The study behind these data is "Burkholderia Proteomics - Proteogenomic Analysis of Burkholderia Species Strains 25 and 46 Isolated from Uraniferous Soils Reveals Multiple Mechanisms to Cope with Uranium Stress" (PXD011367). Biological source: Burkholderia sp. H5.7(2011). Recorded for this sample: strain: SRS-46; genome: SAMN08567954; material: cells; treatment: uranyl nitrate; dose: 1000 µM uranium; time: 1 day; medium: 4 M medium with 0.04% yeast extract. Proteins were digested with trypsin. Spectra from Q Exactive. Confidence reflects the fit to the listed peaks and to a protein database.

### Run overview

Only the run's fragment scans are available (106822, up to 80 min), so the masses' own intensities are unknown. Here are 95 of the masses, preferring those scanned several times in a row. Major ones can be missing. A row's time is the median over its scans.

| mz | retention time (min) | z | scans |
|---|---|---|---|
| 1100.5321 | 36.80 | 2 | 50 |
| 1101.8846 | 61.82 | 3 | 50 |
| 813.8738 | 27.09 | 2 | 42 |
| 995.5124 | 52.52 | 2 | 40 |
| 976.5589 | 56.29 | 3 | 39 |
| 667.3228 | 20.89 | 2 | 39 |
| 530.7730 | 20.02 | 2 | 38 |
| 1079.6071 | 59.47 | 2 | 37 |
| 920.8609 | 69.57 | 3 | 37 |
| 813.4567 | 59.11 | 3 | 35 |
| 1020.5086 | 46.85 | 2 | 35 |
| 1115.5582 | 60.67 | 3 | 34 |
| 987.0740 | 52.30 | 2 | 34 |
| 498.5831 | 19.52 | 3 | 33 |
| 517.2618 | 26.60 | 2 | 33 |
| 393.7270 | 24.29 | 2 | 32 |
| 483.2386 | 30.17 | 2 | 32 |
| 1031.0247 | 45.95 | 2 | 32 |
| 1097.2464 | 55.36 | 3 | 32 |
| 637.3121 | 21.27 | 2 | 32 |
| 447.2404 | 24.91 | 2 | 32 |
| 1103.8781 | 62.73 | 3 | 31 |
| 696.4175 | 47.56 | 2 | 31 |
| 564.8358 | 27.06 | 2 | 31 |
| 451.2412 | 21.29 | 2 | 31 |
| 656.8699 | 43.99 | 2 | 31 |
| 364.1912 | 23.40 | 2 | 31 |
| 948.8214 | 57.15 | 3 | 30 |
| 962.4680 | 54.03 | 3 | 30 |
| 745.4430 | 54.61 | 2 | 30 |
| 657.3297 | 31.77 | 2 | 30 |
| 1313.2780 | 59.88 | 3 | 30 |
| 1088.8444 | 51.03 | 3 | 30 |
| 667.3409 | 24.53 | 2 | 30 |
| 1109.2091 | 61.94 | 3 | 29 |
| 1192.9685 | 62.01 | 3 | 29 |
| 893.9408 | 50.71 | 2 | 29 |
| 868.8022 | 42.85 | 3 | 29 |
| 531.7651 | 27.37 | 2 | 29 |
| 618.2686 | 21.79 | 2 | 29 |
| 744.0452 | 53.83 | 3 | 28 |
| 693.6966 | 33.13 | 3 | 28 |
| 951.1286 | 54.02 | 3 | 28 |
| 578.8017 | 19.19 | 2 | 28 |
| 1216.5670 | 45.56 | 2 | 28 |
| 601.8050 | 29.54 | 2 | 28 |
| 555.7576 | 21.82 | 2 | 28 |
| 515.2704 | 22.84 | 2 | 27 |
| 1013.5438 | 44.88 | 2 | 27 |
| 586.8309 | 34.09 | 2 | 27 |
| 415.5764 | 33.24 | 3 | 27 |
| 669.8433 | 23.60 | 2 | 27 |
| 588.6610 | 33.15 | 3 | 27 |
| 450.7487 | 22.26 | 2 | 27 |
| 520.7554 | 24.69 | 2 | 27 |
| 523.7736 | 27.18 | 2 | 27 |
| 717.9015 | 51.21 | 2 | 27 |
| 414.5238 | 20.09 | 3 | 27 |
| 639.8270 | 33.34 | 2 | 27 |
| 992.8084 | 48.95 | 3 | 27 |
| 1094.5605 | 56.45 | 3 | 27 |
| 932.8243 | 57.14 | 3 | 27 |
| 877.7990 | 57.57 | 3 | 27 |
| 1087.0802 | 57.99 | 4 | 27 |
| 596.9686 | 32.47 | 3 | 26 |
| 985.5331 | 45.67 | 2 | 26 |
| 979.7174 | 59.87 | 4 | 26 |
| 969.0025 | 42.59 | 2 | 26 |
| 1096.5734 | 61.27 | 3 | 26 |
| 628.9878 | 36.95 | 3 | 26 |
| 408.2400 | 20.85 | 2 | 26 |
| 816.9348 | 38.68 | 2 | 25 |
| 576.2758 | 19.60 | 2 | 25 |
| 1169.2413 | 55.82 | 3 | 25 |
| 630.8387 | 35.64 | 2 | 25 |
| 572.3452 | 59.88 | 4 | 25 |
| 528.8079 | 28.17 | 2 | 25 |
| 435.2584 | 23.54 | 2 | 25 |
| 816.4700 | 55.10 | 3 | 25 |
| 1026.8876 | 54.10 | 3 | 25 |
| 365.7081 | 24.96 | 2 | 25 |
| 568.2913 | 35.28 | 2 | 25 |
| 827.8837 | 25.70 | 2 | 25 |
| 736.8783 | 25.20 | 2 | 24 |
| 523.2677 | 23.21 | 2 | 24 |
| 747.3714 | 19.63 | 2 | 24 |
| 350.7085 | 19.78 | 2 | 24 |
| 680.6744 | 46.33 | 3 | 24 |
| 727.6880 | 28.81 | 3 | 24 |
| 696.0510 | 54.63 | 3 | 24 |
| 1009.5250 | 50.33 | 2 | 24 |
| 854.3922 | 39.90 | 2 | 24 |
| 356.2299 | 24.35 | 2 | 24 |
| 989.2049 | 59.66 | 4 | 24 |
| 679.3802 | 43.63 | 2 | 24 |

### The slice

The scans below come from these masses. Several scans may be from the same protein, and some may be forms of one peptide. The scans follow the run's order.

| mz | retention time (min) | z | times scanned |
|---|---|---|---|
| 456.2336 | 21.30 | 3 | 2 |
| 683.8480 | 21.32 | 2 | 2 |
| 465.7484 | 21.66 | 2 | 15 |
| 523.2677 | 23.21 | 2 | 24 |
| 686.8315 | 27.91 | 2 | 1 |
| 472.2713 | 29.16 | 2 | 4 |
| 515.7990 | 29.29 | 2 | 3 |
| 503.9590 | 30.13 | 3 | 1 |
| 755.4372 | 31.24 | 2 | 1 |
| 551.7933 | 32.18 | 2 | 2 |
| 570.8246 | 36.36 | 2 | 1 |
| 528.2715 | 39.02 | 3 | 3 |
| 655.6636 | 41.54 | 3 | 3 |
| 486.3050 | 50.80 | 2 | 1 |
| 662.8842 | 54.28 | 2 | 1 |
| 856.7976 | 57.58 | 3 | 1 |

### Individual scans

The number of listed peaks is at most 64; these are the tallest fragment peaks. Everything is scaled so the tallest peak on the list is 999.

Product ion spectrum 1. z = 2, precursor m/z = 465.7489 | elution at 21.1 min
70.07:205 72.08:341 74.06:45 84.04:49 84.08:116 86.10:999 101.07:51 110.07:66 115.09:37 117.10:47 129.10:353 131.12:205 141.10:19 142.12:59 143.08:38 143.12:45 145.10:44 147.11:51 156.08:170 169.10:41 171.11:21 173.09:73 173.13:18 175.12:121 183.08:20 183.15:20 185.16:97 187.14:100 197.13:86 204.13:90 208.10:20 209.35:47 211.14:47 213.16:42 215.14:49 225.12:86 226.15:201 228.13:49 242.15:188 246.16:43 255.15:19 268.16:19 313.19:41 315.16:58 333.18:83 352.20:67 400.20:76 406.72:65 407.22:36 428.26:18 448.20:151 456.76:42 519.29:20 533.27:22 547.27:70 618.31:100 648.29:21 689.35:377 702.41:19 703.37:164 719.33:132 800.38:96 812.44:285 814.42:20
Fragment matches: 147.11: y1, 204.13: y2, 333.18: y3, 448.20: y4, 547.27: y5, 618.31: y6, 689.35: y7, 242.15: b2, 313.19: b3, 129.10: y1-H2O, 315.16: y3-H2O, 800.38: y8-NH3, 400.20: y8-H2O(2+), 225.12: b2-NH3, 115.09: internal AA-CO, 143.08: internal AA, 143.12: internal AV-CO, 171.11: internal AV, 72.08: immonium V, 84.04: immonium E-H2O, 84.08: immonium K-NH3, 86.10: immonium L/I, 101.07: immonium Q
Candidates, best first:
* LQAAVDEGK | confident, 99%
From: Carbon starvation protein A (DF015_29535, A0AB74CYE8, Burkholderia ubonensis)

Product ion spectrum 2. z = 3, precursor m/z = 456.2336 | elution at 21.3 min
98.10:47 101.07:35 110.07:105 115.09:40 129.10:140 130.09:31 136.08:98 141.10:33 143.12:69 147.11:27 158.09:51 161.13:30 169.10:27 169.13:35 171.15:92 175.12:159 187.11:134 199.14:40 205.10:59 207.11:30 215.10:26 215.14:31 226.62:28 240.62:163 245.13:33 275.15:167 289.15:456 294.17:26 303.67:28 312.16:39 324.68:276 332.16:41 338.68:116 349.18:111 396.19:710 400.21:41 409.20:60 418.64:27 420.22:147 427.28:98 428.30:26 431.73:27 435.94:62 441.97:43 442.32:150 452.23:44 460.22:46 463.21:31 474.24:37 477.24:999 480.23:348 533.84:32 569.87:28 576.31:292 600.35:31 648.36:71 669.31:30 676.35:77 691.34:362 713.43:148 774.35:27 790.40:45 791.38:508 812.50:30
Fragment matches: 175.12: y1, 349.18: y3, 420.22: y4, 477.24: y5, 576.31: y6, 691.34: y7, 790.40: y8, 294.17: b2, 409.20: b3, 205.10: b3(2+), 480.23: b4, 240.62: b4(2+), 289.15: b5(2+), 676.35: b6, 338.68: b6(2+), 791.38: b7, 396.19: b7(2+), 474.24: b9(2+), 158.09: y1-NH3, 245.13: y2-NH3, 332.16: y3-NH3, 460.22: y5-NH3, 463.21: b4-NH3, 774.35: b7-NH3, 452.23: a4, 648.36: a6, 141.10: internal AP-CO, 169.10: internal AP, 187.11: internal VD-CO, 215.10: internal VD, 312.16: internal PVD, 110.07: immonium H
Candidates, best first:
* HRDAPVDVGASSR | confident, 99%
From: Nucleotide-binding protein (WI38_17480, A0A117WW80, Burkholderia ubonensis)

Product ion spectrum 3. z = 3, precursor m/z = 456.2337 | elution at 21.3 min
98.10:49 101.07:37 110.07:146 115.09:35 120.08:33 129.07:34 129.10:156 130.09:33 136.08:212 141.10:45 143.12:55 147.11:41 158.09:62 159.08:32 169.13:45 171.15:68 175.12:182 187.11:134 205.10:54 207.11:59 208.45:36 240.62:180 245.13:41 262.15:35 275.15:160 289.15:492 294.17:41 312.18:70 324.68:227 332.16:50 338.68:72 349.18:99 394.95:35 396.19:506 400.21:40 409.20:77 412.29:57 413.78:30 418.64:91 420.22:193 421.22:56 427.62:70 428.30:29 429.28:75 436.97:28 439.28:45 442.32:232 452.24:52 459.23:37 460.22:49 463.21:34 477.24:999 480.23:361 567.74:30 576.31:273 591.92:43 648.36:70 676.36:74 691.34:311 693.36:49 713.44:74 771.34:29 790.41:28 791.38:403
Same precursor as scan 2 and at about the same time. Recurring here: that scan's b7(2+), y1, y3, y4, y5, y6, y7 and y8.
Fragment matches: 175.12: y1, 262.15: y2, 349.18: y3, 420.22: y4, 477.24: y5, 576.31: y6, 691.34: y7, 790.41: y8, 294.17: b2, 409.20: b3, 205.10: b3(2+), 480.23: b4, 240.62: b4(2+), 289.15: b5(2+), 676.36: b6, 338.68: b6(2+), 791.38: b7, 396.19: b7(2+), 158.09: y1-NH3, 245.13: y2-NH3, 332.16: y3-NH3, 459.23: y5-H2O, 460.22: y5-NH3, 463.21: b4-NH3, 452.24: a4, 648.36: a6, 101.07: internal GA-CO, 129.07: internal GA, 159.08: internal AS, 110.07: immonium H
Candidates, best first:
* HRDAPVDVGASSR | confident, 99%
From: Nucleotide-binding protein (WI38_17480, A0A117WW80, Burkholderia ubonensis)

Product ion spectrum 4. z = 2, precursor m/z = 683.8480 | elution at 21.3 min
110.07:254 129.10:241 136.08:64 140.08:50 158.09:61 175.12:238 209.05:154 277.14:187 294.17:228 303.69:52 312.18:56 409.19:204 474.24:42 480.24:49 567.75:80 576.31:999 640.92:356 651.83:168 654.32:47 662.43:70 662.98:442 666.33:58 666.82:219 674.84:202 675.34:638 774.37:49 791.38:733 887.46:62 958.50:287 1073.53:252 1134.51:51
Same neutral mass as scan 3, in a different charge state and at about the same time. The peaks in common include scan 3's b2, b3, b4, b7, y1 and y6.
Fragment matches: 175.12: y1, 576.31: y6, 887.46: y9, 958.50: y10, 1073.53: y11, 294.17: b2, 409.19: b3, 480.24: b4, 791.38: b7, 474.24: b9(2+), 158.09: y1-NH3, 277.14: b2-NH3, 674.84: precursor-H2O(2+), 675.34: precursor-NH3(2+), 110.07: immonium H
Candidates, best first:
* HRDAPVDVGASSR | confident, 99%
From: Nucleotide-binding protein (WI38_17480, A0A117WW80, Burkholderia ubonensis)

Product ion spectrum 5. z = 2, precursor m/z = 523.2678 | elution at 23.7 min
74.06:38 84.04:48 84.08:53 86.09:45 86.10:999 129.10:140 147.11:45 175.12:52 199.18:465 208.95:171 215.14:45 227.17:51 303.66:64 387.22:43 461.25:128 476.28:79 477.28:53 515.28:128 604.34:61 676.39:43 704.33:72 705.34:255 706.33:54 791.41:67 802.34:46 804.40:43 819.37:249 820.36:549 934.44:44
Fragment matches: 175.12: y1, 461.25: y4, 704.33: y6, 819.37: y7, 227.17: b2, 802.34: y7-NH3, 199.18: a2, 74.06: immonium T, 84.04: immonium E-H2O, 86.10: immonium L/I
Candidates, best first:
* LIDNETNAR | possible, 50%
* LLDNETNAR | possible, 50%
I/L variants: identical fragment masses.
From: Carbon starvation protein A (DF015_29535, A0AB74CYE8, Burkholderia ubonensis)

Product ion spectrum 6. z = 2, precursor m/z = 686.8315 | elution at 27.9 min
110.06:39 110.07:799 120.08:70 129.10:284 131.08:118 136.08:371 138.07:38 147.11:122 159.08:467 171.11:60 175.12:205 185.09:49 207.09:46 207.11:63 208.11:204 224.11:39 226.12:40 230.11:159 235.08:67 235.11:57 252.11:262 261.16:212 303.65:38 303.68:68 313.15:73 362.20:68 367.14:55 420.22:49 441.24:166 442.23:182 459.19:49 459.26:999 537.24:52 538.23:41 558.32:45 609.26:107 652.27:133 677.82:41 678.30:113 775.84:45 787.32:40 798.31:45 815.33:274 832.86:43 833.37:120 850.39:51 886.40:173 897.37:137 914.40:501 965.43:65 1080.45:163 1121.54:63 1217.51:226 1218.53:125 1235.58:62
Fragment matches: 147.11: y1, 261.16: y2, 362.20: y3, 459.26: y4, 558.32: y5, 1121.54: y10, 1235.58: y11, 252.11: b2, 367.14: b3, 537.24: b5, 652.27: b6, 815.33: b7, 914.40: b8, 129.10: y1-H2O, 441.24: y4-H2O, 442.23: y4-NH3, 235.08: b2-NH3, 798.31: b7-NH3, 897.37: b8-NH3, 224.11: a2, 886.40: a8, 677.82: precursor-H2O(2+), 171.11: internal GL, 313.15: internal PTN, 110.07: immonium H, 136.08: immonium Y
Candidates, best first:
* HNDGLDYVPTNK | confident, 99%
From: Carbon starvation protein A (DF015_29535, A0AB74CYE8, Burkholderia ubonensis)

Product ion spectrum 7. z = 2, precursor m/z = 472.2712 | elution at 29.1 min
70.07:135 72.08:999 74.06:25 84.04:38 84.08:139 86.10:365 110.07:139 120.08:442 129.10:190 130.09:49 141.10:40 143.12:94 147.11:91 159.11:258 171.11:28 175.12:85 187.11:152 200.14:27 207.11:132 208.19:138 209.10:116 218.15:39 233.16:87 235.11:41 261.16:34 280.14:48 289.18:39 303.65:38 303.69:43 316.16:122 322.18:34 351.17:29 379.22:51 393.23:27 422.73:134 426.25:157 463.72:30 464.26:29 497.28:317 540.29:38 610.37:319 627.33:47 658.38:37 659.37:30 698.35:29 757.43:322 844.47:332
Fragment matches: 147.11: y1, 218.15: y2, 289.18: y3, 426.25: y4, 497.28: y5, 610.37: y6, 757.43: y7, 379.22: y7(2+), 844.47: y8, 422.73: y8(2+), 187.11: b2, 129.10: y1-H2O, 130.09: y1-NH3, 200.14: y2-H2O, 316.16: b3-H2O, 159.11: a2, 207.11: internal SF-CO, 209.10: internal AH, 235.11: internal SF, 280.14: internal AHA, 322.18: internal LAH, 351.17: internal AHAA, 72.08: immonium V, 84.08: immonium K-NH3, 86.10: immonium L/I, 110.07: immonium H, 120.08: immonium F
Candidates, best first:
* VSFLAHAAK | confident, 99%
From: Carbon starvation protein A (DF015_29535, A0AB74CYE8, Burkholderia ubonensis)

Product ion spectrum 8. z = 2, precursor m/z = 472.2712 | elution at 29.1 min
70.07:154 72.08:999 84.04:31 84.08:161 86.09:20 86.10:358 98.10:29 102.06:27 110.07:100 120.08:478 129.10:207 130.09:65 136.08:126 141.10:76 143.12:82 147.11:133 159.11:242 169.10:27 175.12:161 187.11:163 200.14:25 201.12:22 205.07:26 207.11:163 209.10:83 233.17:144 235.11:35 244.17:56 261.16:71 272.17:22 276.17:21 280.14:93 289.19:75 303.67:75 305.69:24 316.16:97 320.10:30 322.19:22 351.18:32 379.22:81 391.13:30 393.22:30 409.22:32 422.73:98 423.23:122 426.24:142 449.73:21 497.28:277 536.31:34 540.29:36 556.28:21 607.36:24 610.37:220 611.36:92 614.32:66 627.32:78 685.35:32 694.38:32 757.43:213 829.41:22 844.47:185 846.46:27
Same precursor as scan 7 and at about the same time. Recurring here: that scan's y3, y4, y5, y6, y7, y7(2+), y8 and y8(2+).
Fragment matches: 147.11: y1, 289.19: y3, 426.24: y4, 497.28: y5, 610.37: y6, 305.69: y6(2+), 757.43: y7, 379.22: y7(2+), 844.47: y8, 422.73: y8(2+), 187.11: b2, 129.10: y1-H2O, 130.09: y1-NH3, 200.14: y2-H2O, 201.12: y2-NH3, 409.22: y4-NH3, 169.10: b2-H2O, 316.16: b3-H2O, 159.11: a2, 207.11: internal SF-CO, 209.10: internal AH, 233.17: internal FL-CO, 235.11: internal SF, 261.16: internal FL, 280.14: internal AHA, 322.19: internal LAH, 351.18: internal AHAA, 393.22: internal LAHA, 72.08: immonium V, 84.08: immonium K-NH3, 86.10: immonium L/I, 110.07: immonium H, 120.08: immonium F
Candidates, best first:
* VSFLAHAAK | confident, 99%
From: Carbon starvation protein A (DF015_29535, A0AB74CYE8, Burkholderia ubonensis)

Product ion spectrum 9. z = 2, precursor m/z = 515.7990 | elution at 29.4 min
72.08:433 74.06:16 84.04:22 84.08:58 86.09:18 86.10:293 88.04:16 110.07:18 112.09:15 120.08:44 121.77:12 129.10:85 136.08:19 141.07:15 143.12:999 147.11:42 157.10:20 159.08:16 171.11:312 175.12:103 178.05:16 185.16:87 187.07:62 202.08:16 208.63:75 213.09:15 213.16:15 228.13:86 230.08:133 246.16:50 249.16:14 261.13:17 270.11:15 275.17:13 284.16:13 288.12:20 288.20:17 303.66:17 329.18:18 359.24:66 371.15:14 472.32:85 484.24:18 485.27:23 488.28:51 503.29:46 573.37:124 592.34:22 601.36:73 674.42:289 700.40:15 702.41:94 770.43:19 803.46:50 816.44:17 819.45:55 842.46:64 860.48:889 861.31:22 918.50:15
Fragment matches: 175.12: y1, 246.16: y2, 359.24: y3, 472.32: y4, 573.37: y5, 674.42: y6, 803.46: y7, 860.48: y8, 171.11: b2, 228.13: b3, 842.46: y8-H2O, 143.12: a2, 129.10: internal VG-CO, 157.10: internal VG, 159.08: internal GE-CO, 187.07: internal GE, 72.08: immonium V, 74.06: immonium T, 84.04: immonium E-H2O, 86.10: immonium L/I, 112.09: immonium R-NH3
Candidates, best first:
* AVGETTIIAR | confident, 99%
From: Carbon starvation protein A (DF015_29535, A0AB74CYE8, Burkholderia ubonensis)

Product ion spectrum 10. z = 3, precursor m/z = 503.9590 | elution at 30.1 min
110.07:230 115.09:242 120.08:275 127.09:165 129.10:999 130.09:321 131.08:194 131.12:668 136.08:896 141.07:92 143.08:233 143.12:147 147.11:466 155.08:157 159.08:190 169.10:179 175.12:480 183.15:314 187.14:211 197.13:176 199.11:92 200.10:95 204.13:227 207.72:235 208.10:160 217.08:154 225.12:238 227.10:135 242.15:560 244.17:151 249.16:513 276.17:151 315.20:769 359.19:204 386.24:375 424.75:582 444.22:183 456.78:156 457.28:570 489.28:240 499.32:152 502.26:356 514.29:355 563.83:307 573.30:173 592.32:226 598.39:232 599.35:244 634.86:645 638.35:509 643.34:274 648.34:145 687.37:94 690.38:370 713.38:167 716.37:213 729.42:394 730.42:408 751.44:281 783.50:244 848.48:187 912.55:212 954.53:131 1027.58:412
Relative to scan 1, this peptide measures about 579.37 Da heavier. Recurring here: scan 1's b2 and y1. Moved by the same mass: that scan's y2 to 783.50 (y8 here), y3 to 912.55 (y9 here), y4 to 1027.58 (y10 here).
Fragment matches: 147.11: y1, 315.20: y3, 386.24: y4, 499.32: y5, 598.39: y6, 783.50: y8, 912.55: y9, 456.78: y9(2+), 1027.58: y10, 514.29: y10(2+), 563.83: y11(2+), 599.35: y12(2+), 634.86: y13(2+), 242.15: b2, 129.10: y1-H2O, 130.09: y1-NH3, 690.38: y14-NH3(2+), 225.12: b2-NH3, 638.35: b13-NH3(2+)
Candidates, best first:
* LQAAVDEGKVLAPAK | confident, 99%
From: Carbon starvation protein A (DF015_29535, A0AB74CYE8, Burkholderia ubonensis)

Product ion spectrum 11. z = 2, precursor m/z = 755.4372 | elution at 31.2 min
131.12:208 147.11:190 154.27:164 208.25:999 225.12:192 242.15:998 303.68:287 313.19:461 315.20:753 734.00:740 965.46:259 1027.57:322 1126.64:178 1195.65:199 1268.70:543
The same neutral mass as scan 10, in a different charge state. Recurring here: scan 10's b2, y1, y3 and y10.
Fragment matches: 147.11: y1, 315.20: y3, 1027.57: y10, 1126.64: y11, 1268.70: y13, 242.15: b2, 313.19: b3, 1195.65: b12, 225.12: b2-NH3
Candidates, best first:
* LQAAVDEGKVLAPAK | probable, 90%
From: Carbon starvation protein A (DF015_29535, A0AB74CYE8, Burkholderia ubonensis)

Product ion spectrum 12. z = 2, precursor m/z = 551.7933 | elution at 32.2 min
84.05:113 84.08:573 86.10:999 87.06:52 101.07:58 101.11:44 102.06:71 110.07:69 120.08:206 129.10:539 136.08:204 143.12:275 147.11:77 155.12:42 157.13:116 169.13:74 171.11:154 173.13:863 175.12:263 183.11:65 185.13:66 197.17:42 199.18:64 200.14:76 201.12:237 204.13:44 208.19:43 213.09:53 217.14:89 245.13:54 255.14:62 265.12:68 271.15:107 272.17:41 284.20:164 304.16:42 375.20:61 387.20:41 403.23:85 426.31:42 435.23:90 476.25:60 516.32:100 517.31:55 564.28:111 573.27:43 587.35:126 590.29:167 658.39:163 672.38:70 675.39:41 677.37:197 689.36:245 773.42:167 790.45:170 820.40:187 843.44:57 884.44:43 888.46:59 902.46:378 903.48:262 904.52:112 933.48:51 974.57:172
Fragment matches: 175.12: y1, 304.16: y2, 403.23: y3, 516.32: y4, 587.35: y5, 658.39: y6, 773.42: y7, 902.46: y8, 201.12: b2, 884.44: y8-H2O, 183.11: b2-H2O, 173.13: a2, 284.20: internal ALV, 84.05: immonium E-H2O, 86.10: immonium L/I, 102.06: immonium E
Candidates, best first:
* SIEDAALVER | confident, 99%
From: Adenine deaminase (JAO13_05735, A0A8I1DL53, Burkholderia cepacia)

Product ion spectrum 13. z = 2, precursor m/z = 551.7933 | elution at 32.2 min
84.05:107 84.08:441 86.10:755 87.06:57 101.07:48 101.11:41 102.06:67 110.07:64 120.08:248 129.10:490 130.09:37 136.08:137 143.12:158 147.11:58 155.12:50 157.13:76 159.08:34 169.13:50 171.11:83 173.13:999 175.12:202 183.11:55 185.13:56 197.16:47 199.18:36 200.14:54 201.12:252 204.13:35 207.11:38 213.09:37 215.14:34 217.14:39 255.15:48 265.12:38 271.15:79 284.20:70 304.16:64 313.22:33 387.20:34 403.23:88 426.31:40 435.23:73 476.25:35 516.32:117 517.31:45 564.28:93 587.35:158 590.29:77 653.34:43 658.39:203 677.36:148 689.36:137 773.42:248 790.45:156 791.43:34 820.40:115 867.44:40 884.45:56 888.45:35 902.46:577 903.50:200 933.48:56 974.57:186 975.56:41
Same precursor as scan 12 and at about the same time. The peaks in common include scan 12's y1, y2, y3, y4, y5, y6, y7 and y8.
Fragment matches: 175.12: y1, 304.16: y2, 403.23: y3, 516.32: y4, 587.35: y5, 658.39: y6, 773.42: y7, 902.46: y8, 201.12: b2, 884.45: y8-H2O, 183.11: b2-H2O, 173.13: a2, 157.13: internal AL-CO, 185.13: internal AL, 284.20: internal ALV, 84.05: immonium E-H2O, 86.10: immonium L/I, 102.06: immonium E
Candidates, best first:
* SIEDAALVER | confident, 99%
From: Adenine deaminase (JAO13_05735, A0A8I1DL53, Burkholderia cepacia)

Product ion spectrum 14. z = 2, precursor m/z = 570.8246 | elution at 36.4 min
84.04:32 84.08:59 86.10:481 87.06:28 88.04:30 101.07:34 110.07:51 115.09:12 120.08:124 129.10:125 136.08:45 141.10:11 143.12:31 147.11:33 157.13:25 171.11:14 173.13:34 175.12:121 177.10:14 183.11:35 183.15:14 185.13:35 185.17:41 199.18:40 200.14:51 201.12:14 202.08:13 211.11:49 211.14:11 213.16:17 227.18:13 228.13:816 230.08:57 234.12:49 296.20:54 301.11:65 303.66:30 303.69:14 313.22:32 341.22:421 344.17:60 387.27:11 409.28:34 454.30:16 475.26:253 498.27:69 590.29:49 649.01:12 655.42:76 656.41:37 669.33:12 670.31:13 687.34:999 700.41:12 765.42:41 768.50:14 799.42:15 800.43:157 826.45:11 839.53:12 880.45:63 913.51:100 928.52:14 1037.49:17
Fragment matches: 175.12: y1, 475.26: y5, 590.29: y6, 687.34: y7, 344.17: y7(2+), 800.43: y8, 913.51: y9, 228.13: b2, 341.22: b3, 454.30: b4, 669.33: y7-H2O, 670.31: y7-NH3, 211.11: b2-NH3, 200.14: a2, 313.22: a3, 183.15: internal IP-CO, 199.18: internal II-CO, 211.14: internal IP, 227.18: internal II, 230.08: internal DGG, 86.10: immonium L/I, 87.06: immonium N, 88.04: immonium D
Candidates, best first:
* LNIIPDGGVSR | confident, 99%
From: Probable allantoicase (alc, A0AAW3N8Z6, Burkholderia ubonensis)

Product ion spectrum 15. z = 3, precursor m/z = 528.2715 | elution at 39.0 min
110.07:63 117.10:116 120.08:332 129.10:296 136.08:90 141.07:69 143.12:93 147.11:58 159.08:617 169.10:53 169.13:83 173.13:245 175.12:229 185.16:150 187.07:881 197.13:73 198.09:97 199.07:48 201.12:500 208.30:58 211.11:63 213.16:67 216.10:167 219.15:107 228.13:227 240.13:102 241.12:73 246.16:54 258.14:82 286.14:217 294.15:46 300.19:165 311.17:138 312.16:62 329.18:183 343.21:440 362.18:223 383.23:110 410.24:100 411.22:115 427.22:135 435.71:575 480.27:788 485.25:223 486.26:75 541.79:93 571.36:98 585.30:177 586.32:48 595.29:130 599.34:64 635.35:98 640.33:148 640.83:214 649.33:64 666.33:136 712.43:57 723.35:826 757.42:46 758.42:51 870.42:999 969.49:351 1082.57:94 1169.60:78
Fragment matches: 175.12: y1, 246.16: y2, 343.21: y3, 480.27: y4, 595.29: y5, 666.33: y6, 723.35: y7, 362.18: y7(2+), 870.42: y8, 435.71: y8(2+), 969.49: y9, 485.25: y9(2+), 1082.57: y10, 541.79: y10(2+), 1169.60: y11, 585.30: y11(2+), 649.33: y12(2+), 187.07: b2, 286.14: b3, 640.33: y12-H2O(2+), 640.83: y12-NH3(2+), 159.08: a2, 258.14: a3, 169.10: internal PA, 173.13: internal SL-CO, 185.16: internal LV-CO, 198.09: internal QS-H2O, 201.12: internal SL, 213.16: internal LV, 216.10: internal QS, 228.13: internal VQ, 300.19: internal SLV, 311.17: internal QSL-H2O, 329.18: internal QSL, 110.07: immonium H, 120.08: immonium F
Candidates, best first:
* DAVQSLVFGADHPAR | confident, 99%
From: Aminotransferase (tyrB, A0AA88YWA2, Burkholderia cepacia)

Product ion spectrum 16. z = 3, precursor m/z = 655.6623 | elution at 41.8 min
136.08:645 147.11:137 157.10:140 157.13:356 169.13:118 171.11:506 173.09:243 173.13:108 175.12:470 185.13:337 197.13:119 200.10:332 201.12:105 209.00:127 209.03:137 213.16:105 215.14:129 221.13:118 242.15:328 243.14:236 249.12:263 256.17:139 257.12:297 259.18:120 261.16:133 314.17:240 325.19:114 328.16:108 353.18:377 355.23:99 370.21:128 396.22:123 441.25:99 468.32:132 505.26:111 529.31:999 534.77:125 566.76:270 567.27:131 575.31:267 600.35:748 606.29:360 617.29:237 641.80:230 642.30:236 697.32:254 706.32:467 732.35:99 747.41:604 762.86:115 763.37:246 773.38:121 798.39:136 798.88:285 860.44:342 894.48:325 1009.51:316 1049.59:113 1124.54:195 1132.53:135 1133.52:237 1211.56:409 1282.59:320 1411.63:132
Fragment matches: 175.12: y1, 529.31: y4, 600.35: y5, 747.41: y6, 894.48: y7, 1009.51: y8, 505.26: y8(2+), 1124.54: y9, 1211.56: y10, 606.29: y10(2+), 1282.59: y11, 641.80: y11(2+), 1411.63: y12, 706.32: y12(2+), 762.86: y13(2+), 798.39: y14(2+), 171.11: b2, 242.15: b3, 370.21: b4, 441.25: b5, 697.32: y12-H2O(2+), 353.18: b4-NH3, 157.13: internal AL-CO, 185.13: internal AL, 200.10: internal AQ, 215.14: internal LE-CO, 243.14: internal LE, 257.12: internal GAQ, 314.17: internal ALE, 328.16: internal GAQA, 642.30: y11(2+) 13C
Candidates, best first:
* LGAQALEASDDFFAPKER | confident, 99%
From: Probable allantoicase (alc, A0AAW3N8Z6, Burkholderia ubonensis)

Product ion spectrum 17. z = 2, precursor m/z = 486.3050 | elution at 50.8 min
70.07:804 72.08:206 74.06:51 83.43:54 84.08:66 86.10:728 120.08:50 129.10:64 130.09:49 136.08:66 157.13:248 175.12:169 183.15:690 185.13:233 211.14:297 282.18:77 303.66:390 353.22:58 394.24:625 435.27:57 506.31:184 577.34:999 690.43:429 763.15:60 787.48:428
Fragment matches: 175.12: y1, 435.27: y3, 506.31: y4, 577.34: y5, 690.43: y6, 787.48: y7, 394.24: y7(2+), 185.13: b2, 282.18: b3, 157.13: a2, 183.15: internal PL-CO, 211.14: internal PL, 353.22: internal APLA, 70.07: immonium P, 86.10: immonium L/I, 120.08: immonium F
Candidates, best first:
* LAPLAALFR | confident, 99%
From: RecBCD enzyme subunit RecC (recC, A0AB74DG74, Burkholderia ubonensis)

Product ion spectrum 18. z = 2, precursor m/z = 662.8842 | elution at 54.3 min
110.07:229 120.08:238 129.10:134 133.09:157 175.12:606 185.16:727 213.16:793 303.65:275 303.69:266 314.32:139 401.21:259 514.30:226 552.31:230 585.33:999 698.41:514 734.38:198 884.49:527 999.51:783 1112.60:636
Fragment matches: 175.12: y1, 401.21: y3, 514.30: y4, 585.33: y5, 698.41: y6, 884.49: y7, 999.51: y8, 1112.60: y9, 213.16: b2, 185.16: a2
Candidates, best first:
* VLLDWLALPER | confident, 99%
From: RecBCD enzyme subunit RecC (recC, A0AB74DG74, Burkholderia ubonensis)

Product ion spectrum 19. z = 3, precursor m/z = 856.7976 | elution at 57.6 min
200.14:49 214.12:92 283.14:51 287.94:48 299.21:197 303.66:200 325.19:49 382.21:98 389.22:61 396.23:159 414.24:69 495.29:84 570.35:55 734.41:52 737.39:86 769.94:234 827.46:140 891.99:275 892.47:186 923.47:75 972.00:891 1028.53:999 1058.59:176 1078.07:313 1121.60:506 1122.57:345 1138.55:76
Fragment matches: 570.35: y11(2+), 734.41: y15(2+), 769.94: y16(2+), 827.46: y17(2+), 891.99: y18(2+), 1028.53: y20(2+), 1078.07: y21(2+), 1121.60: y22(2+), 214.12: b3, 414.24: b5, 396.23: b5-H2O, 495.29: b6-H2O
Candidates, best first:
* VGGLSVVC[+71.0371]EDAAAADRVLGQLAGAVR | possible, 40%
From: Aminotransferase (tyrB, A0AA88YWA2, Burkholderia cepacia), if the peptide is right

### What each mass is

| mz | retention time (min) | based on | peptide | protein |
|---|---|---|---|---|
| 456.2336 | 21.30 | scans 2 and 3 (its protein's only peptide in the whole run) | HRDAPVDVGASSR | Nucleotide-binding protein (A0A117WW80) (rests on one peptide) |
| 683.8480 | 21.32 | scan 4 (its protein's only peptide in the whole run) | HRDAPVDVGASSR | Nucleotide-binding protein (A0A117WW80) (rests on one peptide) |
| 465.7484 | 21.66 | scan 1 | LQAAVDEGK | Carbon starvation protein A (A0AB74CYE8) |
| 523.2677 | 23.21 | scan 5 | LIDNETNAR (I or L uncertain) | Carbon starvation protein A (A0AB74CYE8) |
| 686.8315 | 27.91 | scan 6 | HNDGLDYVPTNK | Carbon starvation protein A (A0AB74CYE8) |
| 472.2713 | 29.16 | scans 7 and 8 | VSFLAHAAK | Carbon starvation protein A (A0AB74CYE8) |
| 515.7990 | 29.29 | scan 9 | AVGETTIIAR | Carbon starvation protein A (A0AB74CYE8) |
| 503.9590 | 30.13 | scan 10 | LQAAVDEGKVLAPAK | Carbon starvation protein A (A0AB74CYE8) |
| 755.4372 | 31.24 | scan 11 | LQAAVDEGKVLAPAK | Carbon starvation protein A (A0AB74CYE8) |
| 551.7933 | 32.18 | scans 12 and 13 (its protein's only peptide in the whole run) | SIEDAALVER | Adenine deaminase (A0A8I1DL53) (rests on one peptide) |
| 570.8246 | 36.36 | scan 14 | LNIIPDGGVSR | alc |
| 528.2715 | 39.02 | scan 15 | DAVQSLVFGADHPAR | tyrB |
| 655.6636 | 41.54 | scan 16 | LGAQALEASDDFFAPKER | alc |
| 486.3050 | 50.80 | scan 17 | LAPLAALFR | recC |
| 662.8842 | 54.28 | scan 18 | VLLDWLALPER | recC |
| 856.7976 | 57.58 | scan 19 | VGGLSVVC[+71.0371]EDAAAADRVLGQLAGAVR (only a guess) | tyrB, if the peptide is right |

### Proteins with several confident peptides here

- Scans 1, 5, 6, 7, 8, 9, 10 and 11: 6 peptides of Carbon starvation protein A (DF015_29535, A0AB74CYE8, Burkholderia ubonensis). These scans cover residues 74-85, 353-361, 429-438 and 603-626 of its 692 residues.
- Scans 14 and 16: 2 peptides of Probable allantoicase (alc, A0AAW3N8Z6, Burkholderia ubonensis). These scans cover residues 25-42 and 318-328 of its 337 residues.
- Scans 17 and 18: 2 peptides of RecBCD enzyme subunit RecC (recC, A0AB74DG74, Burkholderia ubonensis). These scans cover residues 429-439 and 1027-1035 of its 1112 residues.